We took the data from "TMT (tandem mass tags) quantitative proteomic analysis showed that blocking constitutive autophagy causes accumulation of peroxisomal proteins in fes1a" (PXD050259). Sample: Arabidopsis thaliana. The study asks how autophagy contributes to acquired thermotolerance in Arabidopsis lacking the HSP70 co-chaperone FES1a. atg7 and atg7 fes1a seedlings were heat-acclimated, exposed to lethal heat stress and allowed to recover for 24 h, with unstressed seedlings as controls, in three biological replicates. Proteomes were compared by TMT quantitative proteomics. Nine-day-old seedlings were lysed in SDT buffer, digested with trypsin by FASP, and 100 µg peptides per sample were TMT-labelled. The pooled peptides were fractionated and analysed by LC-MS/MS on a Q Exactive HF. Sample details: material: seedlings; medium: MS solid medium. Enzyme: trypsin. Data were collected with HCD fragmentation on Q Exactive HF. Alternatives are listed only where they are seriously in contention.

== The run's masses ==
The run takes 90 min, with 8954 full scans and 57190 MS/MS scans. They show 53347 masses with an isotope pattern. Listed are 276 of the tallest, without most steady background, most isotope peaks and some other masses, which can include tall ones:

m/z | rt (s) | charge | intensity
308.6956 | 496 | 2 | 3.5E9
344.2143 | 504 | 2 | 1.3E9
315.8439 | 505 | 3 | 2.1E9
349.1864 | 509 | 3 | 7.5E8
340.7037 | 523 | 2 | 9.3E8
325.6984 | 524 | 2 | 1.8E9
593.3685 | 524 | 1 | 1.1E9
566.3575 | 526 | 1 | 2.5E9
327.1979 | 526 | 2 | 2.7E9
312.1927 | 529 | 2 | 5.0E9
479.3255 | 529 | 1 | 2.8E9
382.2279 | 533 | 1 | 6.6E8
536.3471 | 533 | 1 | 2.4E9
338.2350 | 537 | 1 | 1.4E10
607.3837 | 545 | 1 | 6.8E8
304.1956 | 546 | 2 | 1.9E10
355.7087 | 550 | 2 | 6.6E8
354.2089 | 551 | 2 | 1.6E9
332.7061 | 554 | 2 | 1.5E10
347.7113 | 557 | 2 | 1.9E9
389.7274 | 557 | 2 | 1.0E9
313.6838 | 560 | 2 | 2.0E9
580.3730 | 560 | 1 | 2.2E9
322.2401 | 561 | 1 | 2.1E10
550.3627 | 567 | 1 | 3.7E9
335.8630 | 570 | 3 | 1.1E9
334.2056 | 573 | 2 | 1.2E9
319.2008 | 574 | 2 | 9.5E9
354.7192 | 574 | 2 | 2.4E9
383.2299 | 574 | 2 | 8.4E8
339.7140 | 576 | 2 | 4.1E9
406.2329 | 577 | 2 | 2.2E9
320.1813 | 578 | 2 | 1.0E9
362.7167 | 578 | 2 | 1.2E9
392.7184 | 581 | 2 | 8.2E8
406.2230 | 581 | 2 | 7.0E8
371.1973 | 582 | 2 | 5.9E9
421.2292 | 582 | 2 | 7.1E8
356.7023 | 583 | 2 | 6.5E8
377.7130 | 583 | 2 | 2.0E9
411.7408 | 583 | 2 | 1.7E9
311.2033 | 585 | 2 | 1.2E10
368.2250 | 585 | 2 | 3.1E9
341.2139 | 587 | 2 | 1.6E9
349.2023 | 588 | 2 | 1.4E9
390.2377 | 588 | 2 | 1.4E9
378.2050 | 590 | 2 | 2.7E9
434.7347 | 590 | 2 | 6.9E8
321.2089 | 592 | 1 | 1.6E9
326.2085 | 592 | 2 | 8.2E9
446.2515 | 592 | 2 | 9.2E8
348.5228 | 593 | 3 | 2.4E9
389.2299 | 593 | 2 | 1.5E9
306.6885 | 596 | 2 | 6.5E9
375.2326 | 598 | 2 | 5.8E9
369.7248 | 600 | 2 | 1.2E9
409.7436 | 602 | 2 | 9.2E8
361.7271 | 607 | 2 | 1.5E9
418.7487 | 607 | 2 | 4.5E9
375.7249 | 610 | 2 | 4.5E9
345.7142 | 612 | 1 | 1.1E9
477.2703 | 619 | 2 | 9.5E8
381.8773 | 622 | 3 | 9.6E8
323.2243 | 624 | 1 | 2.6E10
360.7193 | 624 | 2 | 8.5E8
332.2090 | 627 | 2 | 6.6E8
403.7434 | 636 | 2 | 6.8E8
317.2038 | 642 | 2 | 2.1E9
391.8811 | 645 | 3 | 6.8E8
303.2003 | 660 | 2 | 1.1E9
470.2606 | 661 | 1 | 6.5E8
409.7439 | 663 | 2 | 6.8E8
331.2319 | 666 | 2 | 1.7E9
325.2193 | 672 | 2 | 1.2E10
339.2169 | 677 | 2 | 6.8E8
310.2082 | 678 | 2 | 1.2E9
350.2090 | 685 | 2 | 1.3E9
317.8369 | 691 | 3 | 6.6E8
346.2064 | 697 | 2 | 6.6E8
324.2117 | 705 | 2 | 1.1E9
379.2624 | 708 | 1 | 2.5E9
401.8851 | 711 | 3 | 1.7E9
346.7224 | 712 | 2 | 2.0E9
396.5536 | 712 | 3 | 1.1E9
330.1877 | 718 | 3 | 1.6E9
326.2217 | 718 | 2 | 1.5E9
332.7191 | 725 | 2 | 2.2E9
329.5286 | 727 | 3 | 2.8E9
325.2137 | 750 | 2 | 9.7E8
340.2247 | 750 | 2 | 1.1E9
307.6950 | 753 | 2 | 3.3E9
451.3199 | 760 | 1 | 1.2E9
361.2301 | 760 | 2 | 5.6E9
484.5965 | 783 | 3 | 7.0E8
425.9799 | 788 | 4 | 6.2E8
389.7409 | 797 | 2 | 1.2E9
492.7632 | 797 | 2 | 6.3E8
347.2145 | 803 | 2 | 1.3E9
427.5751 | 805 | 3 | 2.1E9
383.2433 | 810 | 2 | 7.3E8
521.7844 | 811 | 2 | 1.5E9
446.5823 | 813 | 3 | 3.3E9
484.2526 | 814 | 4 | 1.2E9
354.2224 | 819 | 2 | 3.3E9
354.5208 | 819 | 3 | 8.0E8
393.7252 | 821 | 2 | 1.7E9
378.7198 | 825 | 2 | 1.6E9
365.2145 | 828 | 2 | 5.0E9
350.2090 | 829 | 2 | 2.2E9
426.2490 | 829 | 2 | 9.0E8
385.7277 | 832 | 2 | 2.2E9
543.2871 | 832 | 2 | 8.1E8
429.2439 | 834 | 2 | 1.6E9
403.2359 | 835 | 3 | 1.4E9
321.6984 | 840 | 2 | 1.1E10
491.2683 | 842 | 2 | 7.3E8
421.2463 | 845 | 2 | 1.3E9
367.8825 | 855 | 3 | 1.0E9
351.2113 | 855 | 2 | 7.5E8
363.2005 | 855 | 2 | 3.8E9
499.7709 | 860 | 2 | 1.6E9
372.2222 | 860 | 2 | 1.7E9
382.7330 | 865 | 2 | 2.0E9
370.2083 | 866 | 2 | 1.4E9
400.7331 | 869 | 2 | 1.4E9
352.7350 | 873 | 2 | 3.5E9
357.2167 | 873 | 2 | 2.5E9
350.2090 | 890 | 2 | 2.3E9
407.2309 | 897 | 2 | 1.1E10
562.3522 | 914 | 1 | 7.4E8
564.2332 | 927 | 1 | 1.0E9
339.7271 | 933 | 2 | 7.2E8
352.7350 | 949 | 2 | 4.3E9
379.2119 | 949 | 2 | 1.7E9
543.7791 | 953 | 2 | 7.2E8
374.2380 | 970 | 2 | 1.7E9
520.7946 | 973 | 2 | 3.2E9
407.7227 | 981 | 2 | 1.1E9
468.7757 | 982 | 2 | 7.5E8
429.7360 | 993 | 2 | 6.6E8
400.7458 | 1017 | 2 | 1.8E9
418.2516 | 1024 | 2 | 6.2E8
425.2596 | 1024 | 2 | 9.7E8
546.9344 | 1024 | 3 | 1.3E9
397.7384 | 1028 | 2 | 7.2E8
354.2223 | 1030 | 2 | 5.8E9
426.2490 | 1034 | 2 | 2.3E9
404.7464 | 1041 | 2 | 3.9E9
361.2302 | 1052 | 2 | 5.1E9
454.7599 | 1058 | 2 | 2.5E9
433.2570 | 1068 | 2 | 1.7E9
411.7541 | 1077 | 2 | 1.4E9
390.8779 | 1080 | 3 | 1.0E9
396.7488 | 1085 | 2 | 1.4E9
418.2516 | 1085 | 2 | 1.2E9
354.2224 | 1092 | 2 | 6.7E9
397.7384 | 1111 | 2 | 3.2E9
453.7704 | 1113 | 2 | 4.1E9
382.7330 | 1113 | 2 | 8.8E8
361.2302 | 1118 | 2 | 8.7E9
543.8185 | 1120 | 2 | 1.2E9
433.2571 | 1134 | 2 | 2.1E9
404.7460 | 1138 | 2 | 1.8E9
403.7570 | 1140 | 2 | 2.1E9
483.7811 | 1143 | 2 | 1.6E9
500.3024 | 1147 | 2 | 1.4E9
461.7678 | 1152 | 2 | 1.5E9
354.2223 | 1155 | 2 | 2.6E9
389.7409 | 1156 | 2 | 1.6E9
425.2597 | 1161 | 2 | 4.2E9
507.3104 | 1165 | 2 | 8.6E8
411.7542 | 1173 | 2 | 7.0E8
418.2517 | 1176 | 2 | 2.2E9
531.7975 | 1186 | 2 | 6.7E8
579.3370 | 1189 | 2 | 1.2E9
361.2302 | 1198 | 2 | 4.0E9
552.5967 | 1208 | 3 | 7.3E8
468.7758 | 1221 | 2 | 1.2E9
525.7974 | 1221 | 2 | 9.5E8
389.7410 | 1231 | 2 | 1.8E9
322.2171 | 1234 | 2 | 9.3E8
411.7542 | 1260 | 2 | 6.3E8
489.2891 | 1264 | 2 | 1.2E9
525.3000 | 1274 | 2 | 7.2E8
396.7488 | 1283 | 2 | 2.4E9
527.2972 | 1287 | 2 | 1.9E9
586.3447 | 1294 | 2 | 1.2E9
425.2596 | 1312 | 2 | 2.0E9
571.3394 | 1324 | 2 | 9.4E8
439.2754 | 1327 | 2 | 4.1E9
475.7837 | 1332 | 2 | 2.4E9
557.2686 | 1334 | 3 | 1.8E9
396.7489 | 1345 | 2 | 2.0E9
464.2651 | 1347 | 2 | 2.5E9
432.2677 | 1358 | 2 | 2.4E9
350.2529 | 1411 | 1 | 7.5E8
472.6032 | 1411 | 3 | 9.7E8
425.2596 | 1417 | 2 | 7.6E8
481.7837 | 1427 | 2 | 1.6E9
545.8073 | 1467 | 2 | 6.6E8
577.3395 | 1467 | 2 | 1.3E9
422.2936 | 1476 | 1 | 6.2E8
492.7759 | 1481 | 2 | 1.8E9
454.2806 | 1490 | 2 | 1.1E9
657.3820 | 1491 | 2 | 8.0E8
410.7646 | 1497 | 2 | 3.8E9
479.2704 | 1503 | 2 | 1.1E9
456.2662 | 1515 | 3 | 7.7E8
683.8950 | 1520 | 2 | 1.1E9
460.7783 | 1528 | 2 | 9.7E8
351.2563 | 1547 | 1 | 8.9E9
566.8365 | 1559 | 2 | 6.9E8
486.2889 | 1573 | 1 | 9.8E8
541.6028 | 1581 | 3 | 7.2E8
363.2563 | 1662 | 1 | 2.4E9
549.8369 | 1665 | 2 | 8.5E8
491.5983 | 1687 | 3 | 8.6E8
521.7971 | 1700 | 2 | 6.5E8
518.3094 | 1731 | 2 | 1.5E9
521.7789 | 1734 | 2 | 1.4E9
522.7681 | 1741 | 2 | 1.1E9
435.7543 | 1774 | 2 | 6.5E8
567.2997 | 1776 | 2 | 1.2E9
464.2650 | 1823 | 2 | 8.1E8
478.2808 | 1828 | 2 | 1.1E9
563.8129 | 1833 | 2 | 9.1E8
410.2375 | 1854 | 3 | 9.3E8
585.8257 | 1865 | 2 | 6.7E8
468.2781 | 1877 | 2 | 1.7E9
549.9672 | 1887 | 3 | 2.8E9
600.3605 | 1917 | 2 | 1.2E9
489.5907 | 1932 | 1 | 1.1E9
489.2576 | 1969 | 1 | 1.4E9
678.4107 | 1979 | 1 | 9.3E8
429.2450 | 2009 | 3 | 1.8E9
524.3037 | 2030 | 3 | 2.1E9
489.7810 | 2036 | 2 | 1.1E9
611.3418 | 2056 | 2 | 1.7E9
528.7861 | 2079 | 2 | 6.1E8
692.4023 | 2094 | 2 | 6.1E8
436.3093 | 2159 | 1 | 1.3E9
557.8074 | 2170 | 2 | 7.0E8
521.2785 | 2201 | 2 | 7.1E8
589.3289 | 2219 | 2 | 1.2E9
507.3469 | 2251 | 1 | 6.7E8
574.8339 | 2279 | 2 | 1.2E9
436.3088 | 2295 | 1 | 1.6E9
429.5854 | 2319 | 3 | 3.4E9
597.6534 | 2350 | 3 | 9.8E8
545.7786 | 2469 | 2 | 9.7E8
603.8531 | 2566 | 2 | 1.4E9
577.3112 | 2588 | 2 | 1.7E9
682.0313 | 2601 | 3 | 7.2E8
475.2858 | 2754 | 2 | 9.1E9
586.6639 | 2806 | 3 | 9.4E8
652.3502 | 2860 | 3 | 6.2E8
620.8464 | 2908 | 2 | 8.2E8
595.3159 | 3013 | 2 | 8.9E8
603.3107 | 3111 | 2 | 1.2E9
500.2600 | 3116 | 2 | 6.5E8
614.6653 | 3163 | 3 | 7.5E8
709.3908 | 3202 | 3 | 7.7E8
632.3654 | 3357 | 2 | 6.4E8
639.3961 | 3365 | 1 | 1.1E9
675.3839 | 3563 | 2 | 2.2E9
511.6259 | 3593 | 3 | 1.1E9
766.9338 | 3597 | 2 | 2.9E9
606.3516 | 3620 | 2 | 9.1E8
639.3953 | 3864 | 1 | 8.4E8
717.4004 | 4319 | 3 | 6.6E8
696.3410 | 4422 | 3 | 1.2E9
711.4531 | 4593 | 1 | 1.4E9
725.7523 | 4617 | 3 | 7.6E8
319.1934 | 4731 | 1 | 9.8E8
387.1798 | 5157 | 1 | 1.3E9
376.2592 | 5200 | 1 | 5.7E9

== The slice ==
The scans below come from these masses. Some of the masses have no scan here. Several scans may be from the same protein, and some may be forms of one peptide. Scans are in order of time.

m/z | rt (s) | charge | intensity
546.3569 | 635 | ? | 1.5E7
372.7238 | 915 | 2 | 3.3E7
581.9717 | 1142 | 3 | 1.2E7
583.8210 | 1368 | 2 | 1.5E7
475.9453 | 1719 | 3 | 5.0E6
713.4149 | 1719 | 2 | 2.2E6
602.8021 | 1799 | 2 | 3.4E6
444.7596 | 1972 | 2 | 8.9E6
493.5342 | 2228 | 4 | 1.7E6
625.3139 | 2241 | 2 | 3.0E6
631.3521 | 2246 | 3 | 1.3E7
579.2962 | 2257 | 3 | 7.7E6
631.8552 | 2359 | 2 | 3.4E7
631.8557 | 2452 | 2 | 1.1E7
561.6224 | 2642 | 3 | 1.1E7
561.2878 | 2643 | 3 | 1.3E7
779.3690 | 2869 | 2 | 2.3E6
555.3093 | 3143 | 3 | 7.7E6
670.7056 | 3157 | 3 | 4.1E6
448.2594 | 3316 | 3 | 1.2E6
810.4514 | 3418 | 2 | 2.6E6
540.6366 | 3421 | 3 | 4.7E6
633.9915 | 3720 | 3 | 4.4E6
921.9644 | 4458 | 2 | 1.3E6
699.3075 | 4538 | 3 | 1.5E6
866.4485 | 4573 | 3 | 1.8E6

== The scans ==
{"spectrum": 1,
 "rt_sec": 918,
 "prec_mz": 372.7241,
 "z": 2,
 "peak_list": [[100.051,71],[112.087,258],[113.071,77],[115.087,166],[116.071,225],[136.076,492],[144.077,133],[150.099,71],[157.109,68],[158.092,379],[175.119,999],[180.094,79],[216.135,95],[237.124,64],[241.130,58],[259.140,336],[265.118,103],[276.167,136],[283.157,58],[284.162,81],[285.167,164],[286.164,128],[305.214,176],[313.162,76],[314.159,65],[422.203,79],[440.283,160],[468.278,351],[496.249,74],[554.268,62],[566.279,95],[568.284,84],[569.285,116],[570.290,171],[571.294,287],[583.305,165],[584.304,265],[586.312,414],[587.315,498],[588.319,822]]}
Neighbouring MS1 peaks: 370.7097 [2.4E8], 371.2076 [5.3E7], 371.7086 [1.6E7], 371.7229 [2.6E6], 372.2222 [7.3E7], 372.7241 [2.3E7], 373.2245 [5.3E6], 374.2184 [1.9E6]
Proposed sequence: no confident match

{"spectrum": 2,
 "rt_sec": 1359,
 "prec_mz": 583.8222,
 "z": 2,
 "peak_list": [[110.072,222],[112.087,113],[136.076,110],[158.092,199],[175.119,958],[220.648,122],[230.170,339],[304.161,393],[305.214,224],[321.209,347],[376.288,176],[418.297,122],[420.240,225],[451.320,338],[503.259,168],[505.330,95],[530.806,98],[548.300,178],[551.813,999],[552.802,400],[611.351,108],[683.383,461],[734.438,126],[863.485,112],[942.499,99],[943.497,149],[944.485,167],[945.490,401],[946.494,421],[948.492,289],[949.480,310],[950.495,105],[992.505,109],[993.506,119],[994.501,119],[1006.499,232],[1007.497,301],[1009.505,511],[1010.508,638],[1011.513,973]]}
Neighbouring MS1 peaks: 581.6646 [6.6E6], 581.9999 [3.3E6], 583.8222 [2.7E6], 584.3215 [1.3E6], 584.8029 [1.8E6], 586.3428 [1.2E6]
Proposed sequence: [TMTpro]-ISTQEER (80%)
Protein: Heat shock 70 kDa protein 17 (HSP70-17, F4JMJ1), if the peptide is right
Matched peaks:
112.087  Imm-R-NH3
158.092  y1-NH3+
175.119  y1+
304.161  y2+
305.214  whole tag
418.297  b1+
505.330  b2+
734.438  b4+
863.485  b5+

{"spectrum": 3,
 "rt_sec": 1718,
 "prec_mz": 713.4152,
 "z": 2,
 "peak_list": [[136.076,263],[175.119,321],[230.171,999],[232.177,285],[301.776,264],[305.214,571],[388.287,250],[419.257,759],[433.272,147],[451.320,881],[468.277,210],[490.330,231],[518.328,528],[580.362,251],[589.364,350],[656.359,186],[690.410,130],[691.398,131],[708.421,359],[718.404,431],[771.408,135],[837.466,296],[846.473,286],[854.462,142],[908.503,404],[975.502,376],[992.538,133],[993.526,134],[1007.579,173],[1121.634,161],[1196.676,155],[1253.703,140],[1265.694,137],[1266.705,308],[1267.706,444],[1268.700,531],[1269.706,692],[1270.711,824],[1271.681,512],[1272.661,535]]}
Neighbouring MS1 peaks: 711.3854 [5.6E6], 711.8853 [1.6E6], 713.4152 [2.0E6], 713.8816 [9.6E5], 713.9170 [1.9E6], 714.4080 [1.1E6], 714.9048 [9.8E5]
Proposed sequence: [TMTpro]-NVAEQEK[TMTpro] (99%)
Protein: Heat shock 70 kDa protein 17 (HSP70-17, F4JMJ1)
Matched peaks:
305.214  whole tag
419.257  b1+
451.320  y1+
490.330  a2+
518.328  b2+
580.362  y2+
589.364  b3+
690.410  y3-H2O+
691.398  y3-NH3+
708.421  y3+
718.404  b4+
837.466  y4+
846.473  b5+
908.503  y5+
975.502  b6+
1007.579  y6+

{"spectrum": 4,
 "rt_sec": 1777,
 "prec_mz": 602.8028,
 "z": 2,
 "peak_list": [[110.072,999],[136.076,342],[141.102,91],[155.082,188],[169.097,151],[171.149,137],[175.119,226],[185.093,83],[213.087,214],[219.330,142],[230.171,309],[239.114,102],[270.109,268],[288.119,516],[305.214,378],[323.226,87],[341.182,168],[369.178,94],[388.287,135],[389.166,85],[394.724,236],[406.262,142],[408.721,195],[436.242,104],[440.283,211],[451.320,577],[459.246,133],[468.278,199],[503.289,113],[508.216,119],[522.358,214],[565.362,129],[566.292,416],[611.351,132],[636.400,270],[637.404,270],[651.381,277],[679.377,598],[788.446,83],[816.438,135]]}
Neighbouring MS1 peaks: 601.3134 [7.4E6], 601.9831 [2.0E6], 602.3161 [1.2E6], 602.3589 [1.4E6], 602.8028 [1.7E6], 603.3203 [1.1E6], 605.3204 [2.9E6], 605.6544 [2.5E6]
Proposed sequence: [TMTpro]-TC[Carbamidomethyl]IHTPGD (98%)
Protein: PfkB-like carbohydrate kinase family protein (At4g28706, F4JM15)
Matched peaks:
110.072  Imm-H
155.082  int PG
239.114  int HT
270.109  y3-H2O+
288.119  y3+
305.214  whole tag
389.166  y4+
406.262  b1+
408.721  b4++
459.246  b5++
508.216  y5-H2O+
566.292  b2+
651.381  a3+
679.377  b3+
816.438  b4+

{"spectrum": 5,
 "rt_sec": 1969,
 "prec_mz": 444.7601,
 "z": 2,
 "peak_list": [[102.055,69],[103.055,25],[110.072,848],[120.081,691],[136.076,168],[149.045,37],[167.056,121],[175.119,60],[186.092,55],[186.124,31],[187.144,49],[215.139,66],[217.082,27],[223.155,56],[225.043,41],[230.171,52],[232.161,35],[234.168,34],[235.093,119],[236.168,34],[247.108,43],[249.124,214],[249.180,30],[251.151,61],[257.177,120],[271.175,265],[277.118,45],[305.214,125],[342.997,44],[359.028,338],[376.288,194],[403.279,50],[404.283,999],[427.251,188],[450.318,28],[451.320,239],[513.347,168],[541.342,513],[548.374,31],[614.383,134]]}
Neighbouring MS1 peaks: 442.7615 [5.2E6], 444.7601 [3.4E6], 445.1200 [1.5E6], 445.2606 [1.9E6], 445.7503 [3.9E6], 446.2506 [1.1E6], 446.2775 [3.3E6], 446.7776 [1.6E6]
Proposed sequence: unidentified

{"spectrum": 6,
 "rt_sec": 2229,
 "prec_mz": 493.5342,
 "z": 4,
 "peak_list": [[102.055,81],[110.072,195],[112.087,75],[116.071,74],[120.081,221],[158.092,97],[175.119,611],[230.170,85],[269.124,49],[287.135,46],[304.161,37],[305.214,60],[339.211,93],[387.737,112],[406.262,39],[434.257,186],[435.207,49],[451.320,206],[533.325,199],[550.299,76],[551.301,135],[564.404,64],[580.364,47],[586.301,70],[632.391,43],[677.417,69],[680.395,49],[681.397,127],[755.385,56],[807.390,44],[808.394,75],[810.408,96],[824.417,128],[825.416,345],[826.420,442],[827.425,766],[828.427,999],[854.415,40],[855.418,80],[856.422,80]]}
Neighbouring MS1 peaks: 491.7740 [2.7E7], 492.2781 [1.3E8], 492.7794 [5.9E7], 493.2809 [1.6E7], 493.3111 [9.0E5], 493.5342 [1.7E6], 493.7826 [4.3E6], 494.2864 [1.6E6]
Proposed sequence: [TMTpro]-EVVHEESGHVLK[TMTpro] (99%)
Protein: Phosphomethylpyrimidine synthase, chloroplastic (THIC, O82392)
Matched peaks:
102.055  Imm-E
110.072  Imm-H
305.214  whole tag
406.262  a1+
434.257  b1+
451.320  y1+
533.325  b2+
564.404  y2+
586.301  b8++
632.391  b3+

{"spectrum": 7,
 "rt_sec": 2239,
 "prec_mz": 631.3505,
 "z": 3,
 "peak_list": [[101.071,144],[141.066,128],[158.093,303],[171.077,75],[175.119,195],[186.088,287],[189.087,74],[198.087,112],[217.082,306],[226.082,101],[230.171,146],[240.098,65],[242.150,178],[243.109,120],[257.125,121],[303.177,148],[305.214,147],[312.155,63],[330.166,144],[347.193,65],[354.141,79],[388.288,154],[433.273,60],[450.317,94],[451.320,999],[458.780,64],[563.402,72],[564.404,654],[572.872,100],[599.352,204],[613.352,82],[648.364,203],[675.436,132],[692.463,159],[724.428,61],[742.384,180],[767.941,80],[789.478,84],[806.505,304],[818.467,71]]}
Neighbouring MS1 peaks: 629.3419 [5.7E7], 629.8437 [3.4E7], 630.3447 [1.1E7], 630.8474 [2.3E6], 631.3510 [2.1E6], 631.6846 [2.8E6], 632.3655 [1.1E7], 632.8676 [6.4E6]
Proposed sequence: NAATSSTDLK[TMTpro]PVVER (99%)
Protein: Methylthioalkylmalate synthase 1, chloroplastic (MAM1, Q9FG67)
Matched peaks:
158.093  a2+
175.119  y1+
186.088  b2+
240.098  b3-NH3+
257.125  b3+
305.214  whole tag
312.155  int TDL-H2O
330.166  int TDL
572.872  y7++
599.352  y5+
724.428  y10++
767.941  y11++
818.467  y12++

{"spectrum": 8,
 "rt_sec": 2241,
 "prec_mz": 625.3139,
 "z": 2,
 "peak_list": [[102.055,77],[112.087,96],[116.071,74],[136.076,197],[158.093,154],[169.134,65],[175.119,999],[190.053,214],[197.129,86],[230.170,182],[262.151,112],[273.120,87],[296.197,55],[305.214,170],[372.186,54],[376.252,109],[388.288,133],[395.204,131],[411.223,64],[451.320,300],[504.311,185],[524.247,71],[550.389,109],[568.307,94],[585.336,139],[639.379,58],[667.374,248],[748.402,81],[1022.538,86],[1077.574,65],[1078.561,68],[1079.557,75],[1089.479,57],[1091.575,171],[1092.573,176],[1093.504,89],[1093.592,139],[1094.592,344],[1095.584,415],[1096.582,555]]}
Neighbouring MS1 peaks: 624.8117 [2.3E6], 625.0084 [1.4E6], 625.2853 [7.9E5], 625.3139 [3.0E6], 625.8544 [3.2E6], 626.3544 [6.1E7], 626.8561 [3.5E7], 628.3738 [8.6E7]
Proposed sequence: [TMTpro]-GSFEEGYR with an M+1 precursor (65%)
Protein: hypothetical protein (AXX17_At3g04040, A0A178V8E6), if the peptide is right
Matched peaks:
102.055  Imm-E
112.087  Imm-R-NH3
136.076  Imm-Y
158.093  y1-NH3+
175.119  y1+
305.214  whole tag
395.204  y3+
524.247  y4+

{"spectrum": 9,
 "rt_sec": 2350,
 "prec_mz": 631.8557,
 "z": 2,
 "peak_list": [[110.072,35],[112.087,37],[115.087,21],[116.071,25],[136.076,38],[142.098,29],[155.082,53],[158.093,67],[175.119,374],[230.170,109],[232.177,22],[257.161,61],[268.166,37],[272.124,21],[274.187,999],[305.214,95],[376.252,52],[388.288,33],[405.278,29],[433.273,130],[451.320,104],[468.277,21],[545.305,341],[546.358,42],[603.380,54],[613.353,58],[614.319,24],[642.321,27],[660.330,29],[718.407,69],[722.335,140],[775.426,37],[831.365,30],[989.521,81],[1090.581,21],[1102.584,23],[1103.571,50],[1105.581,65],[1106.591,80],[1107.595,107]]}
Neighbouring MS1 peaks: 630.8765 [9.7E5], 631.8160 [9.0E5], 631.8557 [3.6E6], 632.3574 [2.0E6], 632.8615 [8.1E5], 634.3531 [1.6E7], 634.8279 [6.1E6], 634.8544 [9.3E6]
Proposed sequence: [TMTpro]-QLGN[Deamidated]GVDVR (99%)
Protein: Heat shock 70 kDa protein 17 (HSP70-17, F4JMJ1)
Matched peaks:
112.087  Imm-R-NH3
158.093  y1-NH3+
175.119  y1+
257.161  y2-NH3+
272.124  int N[Deamidated]GV
274.187  y2+
305.214  whole tag
405.278  a1+
433.273  b1+
545.305  y5+
546.358  b2+
603.380  b3+
642.321  y6-H2O+
660.330  y6+
718.407  b4+
775.426  b5+
989.521  b7+

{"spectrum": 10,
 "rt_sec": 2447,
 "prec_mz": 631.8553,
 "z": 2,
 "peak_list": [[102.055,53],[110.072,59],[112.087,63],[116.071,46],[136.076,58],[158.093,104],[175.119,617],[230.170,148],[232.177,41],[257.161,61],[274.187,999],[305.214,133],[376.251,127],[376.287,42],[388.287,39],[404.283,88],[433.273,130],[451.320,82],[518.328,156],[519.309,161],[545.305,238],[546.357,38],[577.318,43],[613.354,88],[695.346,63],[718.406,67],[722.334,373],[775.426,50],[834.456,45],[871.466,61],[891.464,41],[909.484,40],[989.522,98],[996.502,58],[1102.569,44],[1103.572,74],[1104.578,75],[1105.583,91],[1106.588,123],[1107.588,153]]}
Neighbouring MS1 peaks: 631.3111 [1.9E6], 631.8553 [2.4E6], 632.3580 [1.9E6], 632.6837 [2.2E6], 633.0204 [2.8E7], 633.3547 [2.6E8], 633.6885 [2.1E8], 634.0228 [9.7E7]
The same precursor as scan 9, but 2 min later. Shared peaks include that scan's b1+, b2+, b4+, b5+, b7+, y1+, y2+ and y5+.
Proposed sequence: [TMTpro]-QLGN[Deamidated]GVDVR (98%)
Protein: Heat shock 70 kDa protein 17 (HSP70-17, F4JMJ1)
Matched peaks:
112.087  Imm-R-NH3
158.093  y1-NH3+
175.119  y1+
257.161  y2-NH3+
274.187  y2+
305.214  whole tag
433.273  b1+
545.305  y5+
546.357  b2+
718.406  b4+
775.426  b5+
989.522  b7+

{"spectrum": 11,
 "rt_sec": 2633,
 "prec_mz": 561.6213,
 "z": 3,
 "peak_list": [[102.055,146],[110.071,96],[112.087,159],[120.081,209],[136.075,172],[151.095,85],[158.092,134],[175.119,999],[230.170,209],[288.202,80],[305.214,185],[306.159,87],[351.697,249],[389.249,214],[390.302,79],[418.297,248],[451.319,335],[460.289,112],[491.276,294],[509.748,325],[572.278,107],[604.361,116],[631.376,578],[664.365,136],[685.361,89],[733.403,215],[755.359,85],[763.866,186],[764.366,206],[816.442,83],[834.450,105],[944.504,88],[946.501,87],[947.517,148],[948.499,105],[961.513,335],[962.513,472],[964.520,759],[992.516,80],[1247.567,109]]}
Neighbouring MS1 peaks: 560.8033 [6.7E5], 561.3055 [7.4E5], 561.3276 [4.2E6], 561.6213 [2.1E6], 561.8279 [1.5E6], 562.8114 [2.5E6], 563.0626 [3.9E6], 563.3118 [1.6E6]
Proposed sequence: [TMTpro]-IMDSNDLERER with an M+1 precursor (75%)
Protein: Putative elongation factor TypA-like SVR3, chloroplastic (SVR3, F4K410), if the peptide is right
Matched peaks:
102.055  Imm-E
112.087  Imm-R-NH3
158.092  y1-NH3+
175.119  y1+
305.214  whole tag
351.697  y5++
390.302  a1+
418.297  b1+
509.748  y8++
572.278  y4-NH3+
664.365  b3+
685.361  y5-NH3+

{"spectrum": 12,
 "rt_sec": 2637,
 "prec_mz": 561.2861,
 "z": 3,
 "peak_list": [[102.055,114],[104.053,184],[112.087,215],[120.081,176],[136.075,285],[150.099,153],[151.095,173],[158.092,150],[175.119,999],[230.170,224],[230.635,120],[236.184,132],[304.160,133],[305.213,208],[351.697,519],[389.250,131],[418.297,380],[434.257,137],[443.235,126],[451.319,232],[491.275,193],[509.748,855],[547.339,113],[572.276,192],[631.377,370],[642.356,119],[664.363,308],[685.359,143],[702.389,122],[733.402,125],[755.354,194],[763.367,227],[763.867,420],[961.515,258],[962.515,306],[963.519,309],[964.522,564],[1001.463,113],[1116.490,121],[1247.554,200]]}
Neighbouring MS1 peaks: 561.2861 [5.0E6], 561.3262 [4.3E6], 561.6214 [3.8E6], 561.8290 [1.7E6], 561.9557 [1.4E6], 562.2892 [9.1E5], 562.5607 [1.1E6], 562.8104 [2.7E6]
Proposed sequence: [TMTpro]-IMDSNDLERER (99%)
Protein: Putative elongation factor TypA-like SVR3, chloroplastic (SVR3, F4K410)
Matched peaks:
102.055  Imm-E
104.053  Imm-M
112.087  Imm-R-NH3
158.092  y1-NH3+
175.119  y1+
230.635  y3++
304.160  y2+
305.213  whole tag
351.697  y5++
418.297  b1+
443.235  y3-NH3+
509.748  y8++
572.276  y4-NH3+
664.363  b3+
685.359  y5-NH3+
702.389  y5+
1001.463  y8-NH3+
1116.490  y9-NH3+

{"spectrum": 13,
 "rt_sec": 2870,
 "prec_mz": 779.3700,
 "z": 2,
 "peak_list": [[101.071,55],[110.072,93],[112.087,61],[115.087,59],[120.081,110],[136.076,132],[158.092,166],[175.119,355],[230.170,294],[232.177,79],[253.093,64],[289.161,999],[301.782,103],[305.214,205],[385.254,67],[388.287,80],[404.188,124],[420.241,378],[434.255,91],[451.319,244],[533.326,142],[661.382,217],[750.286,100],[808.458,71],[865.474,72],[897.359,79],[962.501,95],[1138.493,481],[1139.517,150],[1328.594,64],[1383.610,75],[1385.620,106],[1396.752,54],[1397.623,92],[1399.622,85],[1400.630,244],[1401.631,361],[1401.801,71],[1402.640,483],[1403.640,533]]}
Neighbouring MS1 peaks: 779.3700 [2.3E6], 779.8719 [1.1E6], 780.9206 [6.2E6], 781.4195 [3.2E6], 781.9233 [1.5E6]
Proposed sequence: [TMTpro]-DIQFGC[Carbamidomethyl]EDGGR (99%)
Protein: Methylthioalkylmalate synthase 1, chloroplastic (MAM1, Q9FG67) (or a close relative)
Matched peaks:
101.071  Imm-Q
112.087  Imm-R-NH3
120.081  Imm-F
158.092  y1-NH3+
175.119  y1+
289.161  y3+
305.214  whole tag
404.188  y4+
420.241  b1+
533.326  b2+
661.382  b3+
750.286  y7+
808.458  b4+
865.474  b5+
897.359  y8+
1138.493  y10+
1383.610  b10+

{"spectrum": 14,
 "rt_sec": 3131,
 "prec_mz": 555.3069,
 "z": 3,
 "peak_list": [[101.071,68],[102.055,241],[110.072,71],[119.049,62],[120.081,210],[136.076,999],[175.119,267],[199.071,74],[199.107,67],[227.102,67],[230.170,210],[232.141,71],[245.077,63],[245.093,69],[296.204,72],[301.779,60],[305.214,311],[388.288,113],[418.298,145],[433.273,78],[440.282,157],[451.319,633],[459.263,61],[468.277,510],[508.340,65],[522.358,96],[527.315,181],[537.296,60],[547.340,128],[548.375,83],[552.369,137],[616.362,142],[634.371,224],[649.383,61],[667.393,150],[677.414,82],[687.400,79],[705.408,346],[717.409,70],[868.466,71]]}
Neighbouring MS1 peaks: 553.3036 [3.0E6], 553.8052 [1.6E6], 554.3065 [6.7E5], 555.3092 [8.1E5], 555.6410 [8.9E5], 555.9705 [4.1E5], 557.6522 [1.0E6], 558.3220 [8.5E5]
Proposed sequence: [TMTpro]-IESAYEDTK[TMTpro] (99%)
Protein: Calcium-dependent protein kinase 12 (CPK12, Q42396)
Matched peaks:
102.055  Imm-E
136.076  Imm-Y
245.077  int ED
305.214  whole tag
418.298  b1+
451.319  y1+
547.340  b2+
552.369  y2+
616.362  b3-H2O+
634.371  b3+
649.383  y3-H2O+
667.393  y3+
677.414  a4+
687.400  b4-H2O+
705.408  b4+
868.466  b5+

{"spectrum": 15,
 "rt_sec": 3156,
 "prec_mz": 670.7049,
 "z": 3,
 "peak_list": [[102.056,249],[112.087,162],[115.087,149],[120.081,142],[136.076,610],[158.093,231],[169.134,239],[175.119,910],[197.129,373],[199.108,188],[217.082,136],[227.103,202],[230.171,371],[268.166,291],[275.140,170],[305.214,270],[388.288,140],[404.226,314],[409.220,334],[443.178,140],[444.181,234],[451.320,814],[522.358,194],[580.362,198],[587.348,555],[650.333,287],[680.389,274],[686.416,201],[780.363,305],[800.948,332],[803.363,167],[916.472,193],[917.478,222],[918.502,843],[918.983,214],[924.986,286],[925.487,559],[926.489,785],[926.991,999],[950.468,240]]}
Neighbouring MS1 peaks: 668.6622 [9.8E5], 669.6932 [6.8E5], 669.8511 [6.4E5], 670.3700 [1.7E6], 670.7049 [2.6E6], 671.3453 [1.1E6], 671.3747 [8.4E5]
Proposed sequence: [TMTpro]-SEELTARPVAIEYAR with an M+1 precursor (55%)
Protein: Heat shock 70 kDa protein 17 (HSP70-17, F4JMJ1), if the peptide is right
Matched peaks:
102.056  Imm-E
112.087  Imm-R-NH3
136.076  Imm-Y
158.093  y1-NH3+
175.119  y1+
268.166  int PVA
305.214  whole tag
409.220  y3+
650.333  b3+
680.389  y12++
800.948  b12++
918.502  y8+

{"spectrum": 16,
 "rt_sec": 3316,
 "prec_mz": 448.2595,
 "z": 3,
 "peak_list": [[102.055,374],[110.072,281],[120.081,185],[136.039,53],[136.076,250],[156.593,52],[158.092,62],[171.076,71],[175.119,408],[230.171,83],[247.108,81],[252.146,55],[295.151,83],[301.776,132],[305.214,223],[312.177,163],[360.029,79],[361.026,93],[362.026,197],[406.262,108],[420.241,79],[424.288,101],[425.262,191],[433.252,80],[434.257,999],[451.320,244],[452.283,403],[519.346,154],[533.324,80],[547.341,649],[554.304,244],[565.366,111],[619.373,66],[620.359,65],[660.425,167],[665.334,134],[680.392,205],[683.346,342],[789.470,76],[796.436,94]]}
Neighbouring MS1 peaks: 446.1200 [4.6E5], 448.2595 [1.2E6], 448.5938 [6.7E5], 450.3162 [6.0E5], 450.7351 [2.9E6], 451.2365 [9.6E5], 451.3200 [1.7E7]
Proposed sequence: [TMTpro]-EILEEIHR (99%)
Protein: hypothetical protein (AXX17_At3g04040, A0A178V8E6)
Matched peaks:
102.055  Imm-E
110.072  Imm-H
156.593  y2++
158.092  y1-NH3+
175.119  y1+
295.151  y2-NH3+
305.214  whole tag
312.177  y2+
406.262  a1+
425.262  y3+
434.257  b1+
519.346  a2+
547.341  b2+
554.304  y4+
660.425  b3+
665.334  y5-H2O+
683.346  y5+
789.470  b4+
796.436  y6+

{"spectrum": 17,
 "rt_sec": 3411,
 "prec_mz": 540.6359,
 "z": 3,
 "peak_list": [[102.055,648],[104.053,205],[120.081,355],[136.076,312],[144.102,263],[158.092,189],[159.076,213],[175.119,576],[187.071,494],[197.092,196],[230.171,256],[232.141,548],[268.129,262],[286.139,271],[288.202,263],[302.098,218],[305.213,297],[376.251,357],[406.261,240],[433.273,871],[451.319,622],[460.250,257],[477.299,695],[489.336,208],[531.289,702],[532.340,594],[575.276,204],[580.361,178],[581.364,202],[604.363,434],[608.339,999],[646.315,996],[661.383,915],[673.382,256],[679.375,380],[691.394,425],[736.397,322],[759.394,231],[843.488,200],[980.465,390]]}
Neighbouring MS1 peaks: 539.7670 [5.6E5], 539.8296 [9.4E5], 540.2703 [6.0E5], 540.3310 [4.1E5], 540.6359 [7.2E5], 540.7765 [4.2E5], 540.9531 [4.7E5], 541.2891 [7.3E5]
Proposed sequence: [TMTpro]-QVEVTIN[Deamidated]GIGER (99%)
Protein: Methylthioalkylmalate synthase 1, chloroplastic (MAM1, Q9FG67) (or a close relative)
Matched peaks:
102.055  Imm-E
158.092  y1-NH3+
175.119  y1+
286.139  int IN[Deamidated]G
305.213  whole tag
433.273  b1+
531.289  y5+
532.340  b2+
646.315  y6+
661.383  b3+
759.394  y7+
843.488  b5-H2O+

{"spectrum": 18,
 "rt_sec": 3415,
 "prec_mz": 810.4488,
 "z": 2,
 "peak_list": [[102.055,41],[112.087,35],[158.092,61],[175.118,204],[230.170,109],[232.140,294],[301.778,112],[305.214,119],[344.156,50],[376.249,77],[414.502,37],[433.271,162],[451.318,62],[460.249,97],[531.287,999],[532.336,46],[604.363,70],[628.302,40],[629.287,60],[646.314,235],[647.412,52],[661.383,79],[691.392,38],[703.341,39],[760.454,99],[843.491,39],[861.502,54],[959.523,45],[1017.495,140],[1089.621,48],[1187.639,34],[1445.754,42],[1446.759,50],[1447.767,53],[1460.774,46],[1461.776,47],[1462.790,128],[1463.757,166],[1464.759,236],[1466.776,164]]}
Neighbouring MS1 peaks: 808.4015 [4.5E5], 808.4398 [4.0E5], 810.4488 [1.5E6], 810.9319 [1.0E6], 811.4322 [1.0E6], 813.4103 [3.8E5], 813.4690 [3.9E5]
Same neutral mass as scan 17, at another charge and at about the same time. The peaks in common include scan 17's b1+, b2+, b3+, y1+, y5+ and y6+.
Proposed sequence: [TMTpro]-QVEVTIN[Deamidated]GIGER (99%)
Protein: Methylthioalkylmalate synthase 1, chloroplastic (MAM1, Q9FG67) (or a close relative)
Matched peaks:
102.055  Imm-E
112.087  Imm-R-NH3
158.092  y1-NH3+
175.118  y1+
305.214  whole tag
344.156  y3-NH3+
433.271  b1+
531.287  y5+
532.336  b2+
628.302  y6-H2O+
629.287  y6-NH3+
646.314  y6+
661.383  b3+
760.454  b4+
843.491  b5-H2O+
861.502  b5+
959.523  y9+
1089.621  b7+
1187.639  y11+
1445.754  b11+
1446.759  b11+ isotope
1447.767  b11+ 2nd isotope

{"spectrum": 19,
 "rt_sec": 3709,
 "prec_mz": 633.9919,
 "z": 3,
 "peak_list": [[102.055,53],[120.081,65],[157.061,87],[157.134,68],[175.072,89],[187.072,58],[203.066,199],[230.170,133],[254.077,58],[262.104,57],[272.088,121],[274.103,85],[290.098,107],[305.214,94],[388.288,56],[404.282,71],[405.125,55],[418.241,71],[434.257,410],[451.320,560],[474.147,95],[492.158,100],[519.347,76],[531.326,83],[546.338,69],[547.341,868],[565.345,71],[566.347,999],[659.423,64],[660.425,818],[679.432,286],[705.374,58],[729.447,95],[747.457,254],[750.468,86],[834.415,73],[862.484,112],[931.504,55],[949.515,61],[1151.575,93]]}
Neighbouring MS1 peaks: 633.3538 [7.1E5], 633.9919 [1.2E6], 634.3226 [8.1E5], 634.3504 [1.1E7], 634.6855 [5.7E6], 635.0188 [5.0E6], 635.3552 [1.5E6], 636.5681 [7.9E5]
Proposed sequence: [TMTpro]-VEDGETADTFIVSGR (90%)
Protein: Putative elongation factor TypA-like SVR3, chloroplastic (SVR3, F4K410)
Matched peaks:
102.055  Imm-E
120.081  Imm-F
305.214  whole tag
404.282  b1+
418.241  y4+
531.326  y5+
705.374  b4+
834.415  b5+

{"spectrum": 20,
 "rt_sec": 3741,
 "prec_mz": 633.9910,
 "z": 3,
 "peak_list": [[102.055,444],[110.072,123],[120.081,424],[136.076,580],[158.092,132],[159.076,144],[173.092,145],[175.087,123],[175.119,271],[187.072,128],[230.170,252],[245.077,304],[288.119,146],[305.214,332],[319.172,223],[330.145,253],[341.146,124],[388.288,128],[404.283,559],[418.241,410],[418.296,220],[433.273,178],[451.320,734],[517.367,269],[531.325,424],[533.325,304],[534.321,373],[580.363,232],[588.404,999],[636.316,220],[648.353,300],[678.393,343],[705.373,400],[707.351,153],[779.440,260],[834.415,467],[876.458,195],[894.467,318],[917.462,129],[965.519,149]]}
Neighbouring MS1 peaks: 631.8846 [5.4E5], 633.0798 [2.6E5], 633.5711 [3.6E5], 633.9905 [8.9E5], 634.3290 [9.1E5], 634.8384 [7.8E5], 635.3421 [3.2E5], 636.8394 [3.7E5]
The same precursor as scan 19. Shared peaks include that scan's b1+, b4+, b5+, y4+ and y5+.
Proposed sequence: [TMTpro]-VEDGETADTFIVSGR (99%)
Protein: Putative elongation factor TypA-like SVR3, chloroplastic (SVR3, F4K410)
Matched peaks:
102.055  Imm-E
120.081  Imm-F
158.092  y1-NH3+
159.076  int GE-CO
173.092  int TA
175.119  y1+
187.072  int GE
245.077  int ED
288.119  int GET
305.214  whole tag
319.172  y3+
404.283  b1+
418.241  y4+
531.325  y5+
533.325  b2+
648.353  b3+
678.393  y6+
705.373  b4+
779.440  y7+
834.415  b5+
876.458  y8-H2O+
894.467  y8+

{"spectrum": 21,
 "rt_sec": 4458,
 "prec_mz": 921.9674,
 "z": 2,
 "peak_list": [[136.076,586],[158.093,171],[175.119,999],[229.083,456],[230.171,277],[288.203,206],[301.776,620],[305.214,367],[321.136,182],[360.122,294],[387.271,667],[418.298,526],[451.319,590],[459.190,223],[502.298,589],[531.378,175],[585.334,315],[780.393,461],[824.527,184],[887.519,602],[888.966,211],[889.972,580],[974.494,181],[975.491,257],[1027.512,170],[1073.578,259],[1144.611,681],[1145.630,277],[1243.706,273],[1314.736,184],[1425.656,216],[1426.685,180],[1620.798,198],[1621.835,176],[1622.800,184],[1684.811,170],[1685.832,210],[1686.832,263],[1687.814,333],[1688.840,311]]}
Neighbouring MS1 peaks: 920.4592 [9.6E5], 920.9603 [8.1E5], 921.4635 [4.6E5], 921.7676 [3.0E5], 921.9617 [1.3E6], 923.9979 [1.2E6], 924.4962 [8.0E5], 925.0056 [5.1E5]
Proposed sequence: [TMTpro]-LLC[Carbamidomethyl]QEDYDDVLR (99%)
Protein: Calcium-dependent protein kinase 12 (CPK12, Q42396)
Matched peaks:
136.076  Imm-Y
158.093  y1-NH3+
175.119  y1+
288.203  y2+
305.214  whole tag
387.271  y3+
418.298  b1+
502.298  y4+
531.378  b2+
780.393  y6+

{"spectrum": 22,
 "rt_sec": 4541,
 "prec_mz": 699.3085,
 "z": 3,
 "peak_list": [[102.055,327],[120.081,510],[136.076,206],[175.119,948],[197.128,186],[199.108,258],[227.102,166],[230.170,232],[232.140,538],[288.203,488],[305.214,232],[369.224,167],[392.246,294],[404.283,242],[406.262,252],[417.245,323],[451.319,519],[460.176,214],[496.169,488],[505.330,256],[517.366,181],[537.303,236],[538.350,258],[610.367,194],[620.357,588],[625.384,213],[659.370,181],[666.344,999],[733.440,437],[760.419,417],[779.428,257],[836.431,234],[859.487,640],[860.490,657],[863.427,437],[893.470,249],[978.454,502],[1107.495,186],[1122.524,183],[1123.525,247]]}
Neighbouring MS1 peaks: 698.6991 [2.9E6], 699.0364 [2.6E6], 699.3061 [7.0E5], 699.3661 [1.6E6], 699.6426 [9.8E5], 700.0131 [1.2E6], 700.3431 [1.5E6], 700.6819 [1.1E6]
Proposed sequence: unknown

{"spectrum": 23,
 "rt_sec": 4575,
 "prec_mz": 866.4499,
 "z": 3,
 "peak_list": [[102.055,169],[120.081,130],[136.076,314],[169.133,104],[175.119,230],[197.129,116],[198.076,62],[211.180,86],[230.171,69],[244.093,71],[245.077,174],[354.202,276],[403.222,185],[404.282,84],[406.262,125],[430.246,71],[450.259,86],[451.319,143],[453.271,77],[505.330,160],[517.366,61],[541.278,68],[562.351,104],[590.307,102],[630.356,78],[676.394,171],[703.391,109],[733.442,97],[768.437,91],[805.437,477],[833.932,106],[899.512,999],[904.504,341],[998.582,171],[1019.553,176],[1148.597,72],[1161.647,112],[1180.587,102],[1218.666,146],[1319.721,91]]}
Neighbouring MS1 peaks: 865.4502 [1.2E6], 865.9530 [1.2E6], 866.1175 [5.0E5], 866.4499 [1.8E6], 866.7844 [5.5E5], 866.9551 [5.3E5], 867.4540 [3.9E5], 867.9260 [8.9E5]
Proposed sequence: [TMTpro]-TVGNEVDEETGYVPVIC[Carbamidomethyl]AIAR with an M+1 precursor (99%)
Protein: Methylthioalkylmalate synthase 1, chloroplastic (MAM1, Q9FG67) (or a close relative)
Matched peaks:
102.055  Imm-E
136.076  Imm-Y
169.133  int VP-CO
175.119  y1+
197.129  int VP
244.093  int NE
245.077  int DE
406.262  b1+
450.259  y8++
505.330  b2+
541.278  int PVIC[Carbamidomethyl]A
562.351  b3+
590.307  y5+
676.394  b4+
703.391  y6+
805.437  b5+
899.512  y8+
904.504  b6+
998.582  y9+
1161.647  y10+
1218.666  y11+
1319.721  y12+

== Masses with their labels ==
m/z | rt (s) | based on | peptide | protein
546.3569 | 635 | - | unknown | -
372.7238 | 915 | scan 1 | unknown | -
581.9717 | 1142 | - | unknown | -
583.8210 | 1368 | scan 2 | [TMTpro]-ISTQEER (uncertain) | HSP70-17, if the peptide is right
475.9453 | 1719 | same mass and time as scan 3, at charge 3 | [TMTpro]-NVAEQEK[TMTpro] | HSP70-17
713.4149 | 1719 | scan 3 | [TMTpro]-NVAEQEK[TMTpro] | HSP70-17
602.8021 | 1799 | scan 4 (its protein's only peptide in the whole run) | [TMTpro]-TC[Carbamidomethyl]IHTPGD | PfkB-like carbohydrate kinase family protein (F4JM15) (rests on one peptide)
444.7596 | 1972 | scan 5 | unknown | -
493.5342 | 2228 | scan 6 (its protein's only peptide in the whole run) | [TMTpro]-EVVHEESGHVLK[TMTpro] | THIC (rests on one peptide)
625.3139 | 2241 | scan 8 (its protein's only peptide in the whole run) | [TMTpro]-GSFEEGYR with an M+1 precursor (uncertain) | hypothetical protein (A0A178V8E6), if the peptide is right (rests on one peptide)
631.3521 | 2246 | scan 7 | NAATSSTDLK[TMTpro]PVVER | MAM1
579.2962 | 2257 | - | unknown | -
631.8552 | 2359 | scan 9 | [TMTpro]-QLGN[Deamidated]GVDVR | HSP70-17
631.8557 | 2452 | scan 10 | [TMTpro]-QLGN[Deamidated]GVDVR | HSP70-17
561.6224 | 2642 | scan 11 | [TMTpro]-IMDSNDLERER with an M+1 precursor (uncertain) | SVR3, if the peptide is right
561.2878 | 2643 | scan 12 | [TMTpro]-IMDSNDLERER | SVR3
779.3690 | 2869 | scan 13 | [TMTpro]-DIQFGC[Carbamidomethyl]EDGGR | MAM1 (or a close relative)
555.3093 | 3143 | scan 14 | [TMTpro]-IESAYEDTK[TMTpro] | CPK12
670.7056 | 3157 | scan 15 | [TMTpro]-SEELTARPVAIEYAR with an M+1 precursor (uncertain) | HSP70-17, if the peptide is right
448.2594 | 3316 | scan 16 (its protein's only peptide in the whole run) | [TMTpro]-EILEEIHR | hypothetical protein (A0A178V8E6) (rests on one peptide)
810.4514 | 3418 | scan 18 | [TMTpro]-QVEVTIN[Deamidated]GIGER | MAM1 (or a close relative)
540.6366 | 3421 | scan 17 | [TMTpro]-QVEVTIN[Deamidated]GIGER | MAM1 (or a close relative)
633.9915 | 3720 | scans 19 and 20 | [TMTpro]-VEDGETADTFIVSGR | SVR3
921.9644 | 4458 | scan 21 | [TMTpro]-LLC[Carbamidomethyl]QEDYDDVLR | CPK12
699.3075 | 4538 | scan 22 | unknown | -
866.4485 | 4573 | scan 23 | [TMTpro]-TVGNEVDEETGYVPVIC[Carbamidomethyl]AIAR with an M+1 precursor | MAM1 (or a close relative)

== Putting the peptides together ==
- Scans 3, 9 and 10: 2 peptides of Heat shock 70 kDa protein 17 (HSP70-17, F4JMJ1). These scans cover residues 284-292 and 791-797 of its 867 residues. Scans 2 and 15 may belong here too.
- Scans 7, 13, 17, 18 and 23: 4 peptides of Methylthioalkylmalate synthase 1, chloroplastic (MAM1, Q9FG67). These scans cover residues 56-70, 144-164, 225-235 and 314-325 of its 506 residues. 3 of the peptides could also come from a close relative.
- Scans 12, 19 and 20: 2 peptides of Putative elongation factor TypA-like SVR3, chloroplastic (SVR3, F4K410). These scans cover residues 119-129 and 424-438 of its 675 residues. Scan 11 may belong here too.
- Scans 14 and 21: 2 peptides of Calcium-dependent protein kinase 12 (CPK12, Q42396). These scans cover residues 58-69 and 86-94 of its 490 residues.